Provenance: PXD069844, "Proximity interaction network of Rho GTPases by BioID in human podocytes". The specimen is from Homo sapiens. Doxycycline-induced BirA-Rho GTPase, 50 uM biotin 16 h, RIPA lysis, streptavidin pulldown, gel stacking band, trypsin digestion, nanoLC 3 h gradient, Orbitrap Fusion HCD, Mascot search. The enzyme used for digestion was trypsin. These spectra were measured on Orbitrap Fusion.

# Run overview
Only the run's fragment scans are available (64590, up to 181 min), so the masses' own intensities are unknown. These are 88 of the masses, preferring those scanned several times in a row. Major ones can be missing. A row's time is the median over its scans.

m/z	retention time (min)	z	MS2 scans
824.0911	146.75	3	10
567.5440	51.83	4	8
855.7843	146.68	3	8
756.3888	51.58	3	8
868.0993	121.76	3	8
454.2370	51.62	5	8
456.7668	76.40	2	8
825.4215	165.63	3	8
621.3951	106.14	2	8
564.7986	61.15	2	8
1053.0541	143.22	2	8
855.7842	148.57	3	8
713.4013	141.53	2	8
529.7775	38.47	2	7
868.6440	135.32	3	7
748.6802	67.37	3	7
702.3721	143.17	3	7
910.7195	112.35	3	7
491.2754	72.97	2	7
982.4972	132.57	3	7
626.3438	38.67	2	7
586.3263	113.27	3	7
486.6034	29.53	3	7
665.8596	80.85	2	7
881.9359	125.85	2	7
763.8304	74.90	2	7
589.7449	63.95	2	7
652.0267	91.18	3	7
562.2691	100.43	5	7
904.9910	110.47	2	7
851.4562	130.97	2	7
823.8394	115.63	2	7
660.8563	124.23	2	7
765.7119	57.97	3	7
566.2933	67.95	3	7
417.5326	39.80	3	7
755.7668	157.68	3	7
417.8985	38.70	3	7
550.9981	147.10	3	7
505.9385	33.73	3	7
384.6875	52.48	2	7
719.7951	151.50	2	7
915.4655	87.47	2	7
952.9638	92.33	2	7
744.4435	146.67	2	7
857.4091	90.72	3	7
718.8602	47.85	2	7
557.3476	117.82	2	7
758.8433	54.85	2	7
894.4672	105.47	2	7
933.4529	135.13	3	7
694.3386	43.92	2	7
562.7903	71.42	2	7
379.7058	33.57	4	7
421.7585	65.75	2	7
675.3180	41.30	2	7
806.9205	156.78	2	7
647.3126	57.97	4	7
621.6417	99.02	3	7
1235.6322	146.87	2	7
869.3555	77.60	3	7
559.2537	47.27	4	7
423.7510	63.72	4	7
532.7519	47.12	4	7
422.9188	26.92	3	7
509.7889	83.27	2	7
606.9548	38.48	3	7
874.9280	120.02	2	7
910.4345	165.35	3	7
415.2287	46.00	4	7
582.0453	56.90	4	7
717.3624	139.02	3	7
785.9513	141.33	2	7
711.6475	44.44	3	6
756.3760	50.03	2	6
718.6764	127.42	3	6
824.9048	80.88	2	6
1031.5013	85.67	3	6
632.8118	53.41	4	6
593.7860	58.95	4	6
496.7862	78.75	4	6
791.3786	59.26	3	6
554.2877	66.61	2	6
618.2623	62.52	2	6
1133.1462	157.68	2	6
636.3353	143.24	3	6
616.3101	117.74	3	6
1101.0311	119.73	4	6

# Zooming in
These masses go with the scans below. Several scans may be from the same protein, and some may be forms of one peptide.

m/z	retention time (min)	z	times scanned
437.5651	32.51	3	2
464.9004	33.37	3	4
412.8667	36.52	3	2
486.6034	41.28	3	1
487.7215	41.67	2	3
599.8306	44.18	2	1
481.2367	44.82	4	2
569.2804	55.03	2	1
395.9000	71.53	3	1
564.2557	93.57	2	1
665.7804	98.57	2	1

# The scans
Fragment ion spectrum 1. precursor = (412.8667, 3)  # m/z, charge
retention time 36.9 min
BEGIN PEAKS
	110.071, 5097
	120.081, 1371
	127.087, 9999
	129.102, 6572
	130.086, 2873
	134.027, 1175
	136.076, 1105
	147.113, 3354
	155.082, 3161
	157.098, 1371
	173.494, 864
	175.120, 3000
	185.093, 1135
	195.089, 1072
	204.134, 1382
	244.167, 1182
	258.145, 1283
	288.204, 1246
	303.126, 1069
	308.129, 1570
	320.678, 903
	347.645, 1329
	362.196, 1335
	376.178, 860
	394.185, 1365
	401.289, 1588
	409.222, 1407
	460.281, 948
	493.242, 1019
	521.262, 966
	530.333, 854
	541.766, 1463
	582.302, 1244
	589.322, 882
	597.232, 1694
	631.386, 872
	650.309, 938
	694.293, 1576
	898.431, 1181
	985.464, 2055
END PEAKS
Proposed peptide: GPPSDGHEALEK (prob. 99%)
Assignments:
immonium H: 110.071
a(2)+: 127.087
y(1)-H2O+: 129.102
y(1)-NH3+: 130.086
y(1)+: 147.113
b(2)+: 155.082
int PS-CO: 157.098
int PS: 185.093
int GH: 195.089
y(2)-H2O+: 258.145
y(4)+: 460.281
y(9)++: 493.242
y(10)++: 541.766
y(5)+: 589.322
y(8)+: 898.431
y(9)+: 985.464

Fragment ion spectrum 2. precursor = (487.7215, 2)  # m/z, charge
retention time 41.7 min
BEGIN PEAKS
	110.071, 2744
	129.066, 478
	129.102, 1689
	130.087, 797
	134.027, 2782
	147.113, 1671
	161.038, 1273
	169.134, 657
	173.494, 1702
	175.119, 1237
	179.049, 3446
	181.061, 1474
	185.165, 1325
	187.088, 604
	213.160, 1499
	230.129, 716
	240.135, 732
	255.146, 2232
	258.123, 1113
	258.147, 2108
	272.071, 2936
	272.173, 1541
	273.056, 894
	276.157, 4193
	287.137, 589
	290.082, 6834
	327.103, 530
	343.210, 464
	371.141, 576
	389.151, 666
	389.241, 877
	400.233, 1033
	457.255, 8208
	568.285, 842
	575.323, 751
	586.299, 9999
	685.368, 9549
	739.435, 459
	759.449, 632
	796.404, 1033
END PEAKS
Proposed peptide: C[Carboxymethyl]QVEGGAPR (prob. 99%)
Assignments:
int GA: 129.066
a(1)+: 134.027
y(1)+: 175.119
y(2)-NH3+: 255.146
b(2)-H2O+: 272.071
y(2)+: 272.173
b(2)-NH3+: 273.056
b(2)+: 290.082
y(3)+: 343.210
b(3)-H2O+: 371.141
b(3)+: 389.151
y(4)+: 400.233
y(5)+: 457.255
y(6)-H2O+: 568.285
y(6)+: 586.299
y(7)+: 685.368
y(8)-NH3+: 796.404

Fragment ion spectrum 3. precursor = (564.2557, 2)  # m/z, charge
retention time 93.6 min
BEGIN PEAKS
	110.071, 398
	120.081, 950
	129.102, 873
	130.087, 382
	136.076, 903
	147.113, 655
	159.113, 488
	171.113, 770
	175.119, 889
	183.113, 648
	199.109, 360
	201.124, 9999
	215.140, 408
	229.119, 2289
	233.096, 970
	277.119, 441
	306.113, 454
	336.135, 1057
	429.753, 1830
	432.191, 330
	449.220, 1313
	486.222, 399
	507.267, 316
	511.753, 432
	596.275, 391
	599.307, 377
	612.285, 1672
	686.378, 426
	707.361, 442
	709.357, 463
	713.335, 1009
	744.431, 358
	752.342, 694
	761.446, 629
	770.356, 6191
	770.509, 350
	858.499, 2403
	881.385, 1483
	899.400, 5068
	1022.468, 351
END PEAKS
Proposed peptide: DLEGTYLC[Carboxymethyl]R (prob. 99%)
Assignments:
immonium Y: 136.076
y(1)+: 175.119
a(2)+: 201.124
b(2)+: 229.119
y(2)+: 336.135
y(3)-NH3+: 432.191
y(3)+: 449.220
y(4)+: 612.285
y(5)+: 713.335
y(6)-H2O+: 752.342
y(6)+: 770.356
y(7)-H2O+: 881.385
y(7)+: 899.400

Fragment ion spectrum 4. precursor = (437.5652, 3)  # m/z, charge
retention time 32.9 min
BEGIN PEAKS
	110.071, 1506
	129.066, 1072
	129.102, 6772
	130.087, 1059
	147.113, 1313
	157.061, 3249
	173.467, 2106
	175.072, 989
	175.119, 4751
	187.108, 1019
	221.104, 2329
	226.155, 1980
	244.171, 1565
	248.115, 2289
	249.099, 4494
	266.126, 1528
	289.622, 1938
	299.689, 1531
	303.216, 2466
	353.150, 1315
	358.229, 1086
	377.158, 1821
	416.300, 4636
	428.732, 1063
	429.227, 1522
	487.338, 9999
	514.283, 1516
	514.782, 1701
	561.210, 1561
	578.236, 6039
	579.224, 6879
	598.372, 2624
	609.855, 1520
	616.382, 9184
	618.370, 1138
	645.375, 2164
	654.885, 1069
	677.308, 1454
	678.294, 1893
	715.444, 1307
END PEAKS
Proposed peptide: QHQSDVEALKR (prob. 99%)
Assignments:
immonium H: 110.071
y(1)+: 175.119
y(4)++: 244.171
b(2)-H2O+: 248.115
b(2)-NH3+: 249.099
b(2)+: 266.126
b(5)-H2O++: 289.622
y(5)-H2O++: 299.689
y(2)+: 303.216
y(6)++: 358.229
b(3)-NH3+: 377.158
y(3)+: 416.300
y(4)+: 487.338
y(9)-H2O++: 514.283
y(9)-NH3++: 514.782
b(5)-H2O+: 578.236
b(5)-NH3+: 579.224
y(5)-H2O+: 598.372
y(5)+: 616.382
b(6)-H2O+: 677.308
b(6)-NH3+: 678.294
y(6)+: 715.444

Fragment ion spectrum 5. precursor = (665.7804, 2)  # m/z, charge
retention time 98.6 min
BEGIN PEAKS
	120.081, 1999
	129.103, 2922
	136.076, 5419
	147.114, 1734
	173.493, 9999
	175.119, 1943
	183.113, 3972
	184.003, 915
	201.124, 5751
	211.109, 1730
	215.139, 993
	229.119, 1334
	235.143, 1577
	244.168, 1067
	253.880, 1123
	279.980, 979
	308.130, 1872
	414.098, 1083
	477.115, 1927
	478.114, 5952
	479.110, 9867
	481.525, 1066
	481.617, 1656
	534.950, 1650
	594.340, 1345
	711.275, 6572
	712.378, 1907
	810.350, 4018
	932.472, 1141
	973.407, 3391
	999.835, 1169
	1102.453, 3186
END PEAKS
Proposed peptide: EVEYVC[Carboxymethyl]ELC[Carboxymethyl]K (prob. 98%)
Assignments:
y(1)-H2O+: 129.103
immonium Y: 136.076
y(1)+: 147.114
a(2)+: 201.124
b(2)-H2O+: 211.109
b(2)+: 229.119
y(2)+: 308.130
y(5)+: 711.275
y(6)+: 810.350
y(7)+: 973.407
y(8)+: 1102.453

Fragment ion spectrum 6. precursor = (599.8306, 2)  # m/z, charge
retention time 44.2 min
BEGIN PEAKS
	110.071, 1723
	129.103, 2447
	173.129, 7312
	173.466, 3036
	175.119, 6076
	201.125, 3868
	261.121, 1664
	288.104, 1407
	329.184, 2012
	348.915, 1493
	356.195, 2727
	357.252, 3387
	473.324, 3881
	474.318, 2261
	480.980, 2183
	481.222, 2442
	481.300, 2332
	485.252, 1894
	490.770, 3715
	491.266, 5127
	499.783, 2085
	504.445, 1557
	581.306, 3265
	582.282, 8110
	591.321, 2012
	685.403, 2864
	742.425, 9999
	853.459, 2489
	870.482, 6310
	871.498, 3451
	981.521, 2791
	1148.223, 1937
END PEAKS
Proposed peptide: SLQQGPDGLRK (prob. 99%)
Assignments:
y(1)-H2O+: 129.103
a(2)+: 173.129
b(2)+: 201.125
b(3)+: 329.184
y(4)+: 473.324
y(9)-H2O++: 490.770
y(9)-NH3++: 491.266
p-NH3++: 591.321
y(6)+: 685.403
y(7)+: 742.425
y(8)-NH3+: 853.459
y(8)+: 870.482
y(9)-NH3+: 981.521

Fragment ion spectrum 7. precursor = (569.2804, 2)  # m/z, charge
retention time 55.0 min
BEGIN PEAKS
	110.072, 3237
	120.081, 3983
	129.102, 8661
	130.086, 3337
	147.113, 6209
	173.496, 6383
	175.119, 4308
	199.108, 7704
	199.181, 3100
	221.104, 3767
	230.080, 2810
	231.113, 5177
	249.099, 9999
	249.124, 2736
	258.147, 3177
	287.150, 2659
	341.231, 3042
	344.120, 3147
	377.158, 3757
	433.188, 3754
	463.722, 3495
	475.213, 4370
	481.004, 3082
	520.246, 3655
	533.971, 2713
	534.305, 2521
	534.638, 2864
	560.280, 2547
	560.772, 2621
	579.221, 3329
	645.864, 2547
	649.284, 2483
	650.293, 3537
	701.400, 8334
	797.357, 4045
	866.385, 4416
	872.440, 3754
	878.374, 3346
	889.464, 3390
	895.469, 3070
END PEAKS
Proposed peptide: [Gln->pyro-Glu]-QHQSDVEALK (prob. 99%)
Assignments:
immonium H: 110.072
y(1)-H2O+: 129.102
y(1)-NH3+: 130.086
y(1)+: 147.113
a(2)+: 221.104
b(2)+: 249.099
b(3)+: 377.158
p-H2O++: 560.280
p-NH3++: 560.772
b(5)+: 579.221
y(8)-NH3+: 872.440
b(8)+: 878.374
y(8)+: 889.464

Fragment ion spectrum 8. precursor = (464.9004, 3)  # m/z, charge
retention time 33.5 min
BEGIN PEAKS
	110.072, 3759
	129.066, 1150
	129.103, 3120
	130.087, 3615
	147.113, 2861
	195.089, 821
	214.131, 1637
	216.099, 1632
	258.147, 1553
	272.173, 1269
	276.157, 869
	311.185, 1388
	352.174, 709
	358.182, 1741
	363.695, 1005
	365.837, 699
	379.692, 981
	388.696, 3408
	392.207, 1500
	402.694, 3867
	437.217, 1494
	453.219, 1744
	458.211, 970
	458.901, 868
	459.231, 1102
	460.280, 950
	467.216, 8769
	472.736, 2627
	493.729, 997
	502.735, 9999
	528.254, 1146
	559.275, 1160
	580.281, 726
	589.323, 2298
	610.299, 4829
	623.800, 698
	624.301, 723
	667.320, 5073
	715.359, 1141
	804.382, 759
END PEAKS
Relative to scan 1, the neutral mass is about 156.10 Da heavier. The peaks in common include scan 1's y(1)+, y(4)+ and y(5)+. Moved by the same mass: scan 1's b(2)+ to 311.185 (b(3)+ here).
Proposed peptide: RGPPSDGHEALEK (prob. 99%)
Assignments:
immonium H: 110.072
y(1)-H2O+: 129.103
y(1)-NH3+: 130.087
y(1)+: 147.113
int GH: 195.089
b(2)+: 214.131
y(2)-H2O+: 258.147
y(2)+: 276.157
b(3)+: 311.185
y(6)++: 363.695
y(7)++: 392.207
b(8)++: 402.694
b(9)-H2O++: 458.211
p-H2O+++: 458.901
p-NH3+++: 459.231
y(4)+: 460.280
b(9)++: 467.216
b(10)-H2O++: 493.729
b(10)++: 502.735
b(11)++: 559.275
y(5)+: 589.323
b(6)+: 610.299
b(12)++: 623.800
b(12)++ isotope: 624.301
b(7)+: 667.320
b(8)+: 804.382

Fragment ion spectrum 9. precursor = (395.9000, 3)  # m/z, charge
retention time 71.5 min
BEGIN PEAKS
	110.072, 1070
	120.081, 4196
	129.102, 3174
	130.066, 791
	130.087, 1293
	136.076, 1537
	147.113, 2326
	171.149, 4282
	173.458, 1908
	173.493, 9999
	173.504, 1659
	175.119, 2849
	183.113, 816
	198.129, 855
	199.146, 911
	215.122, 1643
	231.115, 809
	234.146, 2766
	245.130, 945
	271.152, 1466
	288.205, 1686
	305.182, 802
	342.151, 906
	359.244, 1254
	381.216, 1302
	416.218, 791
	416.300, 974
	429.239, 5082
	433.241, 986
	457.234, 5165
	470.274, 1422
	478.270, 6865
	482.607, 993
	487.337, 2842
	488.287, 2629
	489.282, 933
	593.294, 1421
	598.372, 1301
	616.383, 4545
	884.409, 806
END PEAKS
Proposed peptide: RNWIEALRK (prob. 99%)
Assignments:
y(1)-H2O+: 129.102
y(1)-NH3+: 130.087
y(1)+: 147.113
b(2)+: 271.152
y(3)+: 416.300
a(3)+: 429.239
b(7)-H2O++: 433.241
b(3)+: 457.234
int EALR: 470.274
y(4)+: 487.337
y(5)-H2O+: 598.372
y(5)+: 616.383

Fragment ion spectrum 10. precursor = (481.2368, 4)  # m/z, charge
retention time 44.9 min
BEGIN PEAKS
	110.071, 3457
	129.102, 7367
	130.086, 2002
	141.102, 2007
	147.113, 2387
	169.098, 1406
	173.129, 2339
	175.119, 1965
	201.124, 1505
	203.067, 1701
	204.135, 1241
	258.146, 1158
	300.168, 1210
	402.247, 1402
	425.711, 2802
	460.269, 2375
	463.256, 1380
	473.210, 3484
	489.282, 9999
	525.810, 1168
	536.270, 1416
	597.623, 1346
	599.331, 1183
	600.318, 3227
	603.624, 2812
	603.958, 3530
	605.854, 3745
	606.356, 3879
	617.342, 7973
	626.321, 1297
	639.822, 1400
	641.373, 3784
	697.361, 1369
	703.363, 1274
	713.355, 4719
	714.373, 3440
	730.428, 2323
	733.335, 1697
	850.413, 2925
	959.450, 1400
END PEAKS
Proposed peptide: LSDSNKENALHSYSTQK (prob. 99%)
Assignments:
immonium H: 110.071
y(1)-H2O+: 129.102
y(1)-NH3+: 130.086
y(1)+: 147.113
a(2)+: 173.129
b(2)+: 201.124
y(2)-NH3+: 258.146
y(7)++: 425.711
y(4)+: 463.256
y(14)+++: 536.270
y(16)+++: 603.624
y(16)+++ isotope: 603.958
y(5)+: 626.321
y(12)++: 703.363
y(6)+: 713.355
y(7)+: 850.413
b(9)+: 959.450
Likely also present: LKQQSELQSQVR (3+, m/z 481.94): y(1)+ 175.119, y(3)+ 402.247, y(4)+ 489.282, y(5)+ 617.342, y(6)+ 730.428

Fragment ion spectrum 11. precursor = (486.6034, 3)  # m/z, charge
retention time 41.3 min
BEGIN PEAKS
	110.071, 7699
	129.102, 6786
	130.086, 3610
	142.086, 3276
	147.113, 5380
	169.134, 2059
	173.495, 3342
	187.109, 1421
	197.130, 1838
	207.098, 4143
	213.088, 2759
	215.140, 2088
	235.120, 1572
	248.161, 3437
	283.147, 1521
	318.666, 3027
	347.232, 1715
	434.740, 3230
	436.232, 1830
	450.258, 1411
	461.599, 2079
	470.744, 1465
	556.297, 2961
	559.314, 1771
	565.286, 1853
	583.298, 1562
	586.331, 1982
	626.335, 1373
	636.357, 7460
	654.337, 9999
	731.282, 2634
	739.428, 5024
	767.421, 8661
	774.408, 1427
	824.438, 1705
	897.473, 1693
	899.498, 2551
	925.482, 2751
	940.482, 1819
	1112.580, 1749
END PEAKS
Proposed peptide: K[Carboxymethyl]TVRPTSAPDVTK (prob. 40%) / other (prob. 60%)
Assignments:
y(1)-H2O+: 129.102
y(1)-NH3+: 130.086
y(1)+: 147.113
y(2)+: 248.161
y(3)+: 347.232
b(8)++: 450.258
b(10)++: 556.297
y(5)+: 559.314
y(12)++: 636.357
y(9)-H2O+: 897.473
b(8)+: 899.498

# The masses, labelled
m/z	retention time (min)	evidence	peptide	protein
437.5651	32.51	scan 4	QHQSDVEALKR	TRIOBP
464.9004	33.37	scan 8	RGPPSDGHEALEK	TRIOBP
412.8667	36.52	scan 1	GPPSDGHEALEK	TRIOBP
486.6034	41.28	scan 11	K[Carboxymethyl]TVRPTSAPDVTK (only a guess)	TRIOBP, if the peptide is right
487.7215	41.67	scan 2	C[Carboxymethyl]QVEGGAPR	ICAM1
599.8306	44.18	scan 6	SLQQGPDGLRK	TRIOBP
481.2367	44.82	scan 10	LSDSNKENALHSYSTQK	TRIOBP
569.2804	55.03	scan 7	[Gln->pyro-Glu]-QHQSDVEALK	TRIOBP
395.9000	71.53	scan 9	RNWIEALRK	TRIOBP
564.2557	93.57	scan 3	DLEGTYLC[Carboxymethyl]R	ICAM1
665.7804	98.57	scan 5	EVEYVC[Carboxymethyl]ELC[Carboxymethyl]K	LMCD1

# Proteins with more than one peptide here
- Scans 1, 4, 6, 7, 8, 9 and 10: 7 peptides of TRIO and F-actin-binding protein (TRIOBP, Q9H2D6). These scans cover residues 1876-1884, 1897-1913, 2058-2070 and 2179-2200 of its 2365 residues. Scan 11 may belong here too.
- Scans 2 and 3: 2 peptides of Intercellular adhesion molecule 1 (ICAM1, P05362). These scans cover residues 135-143 and 450-458 of its 532 residues.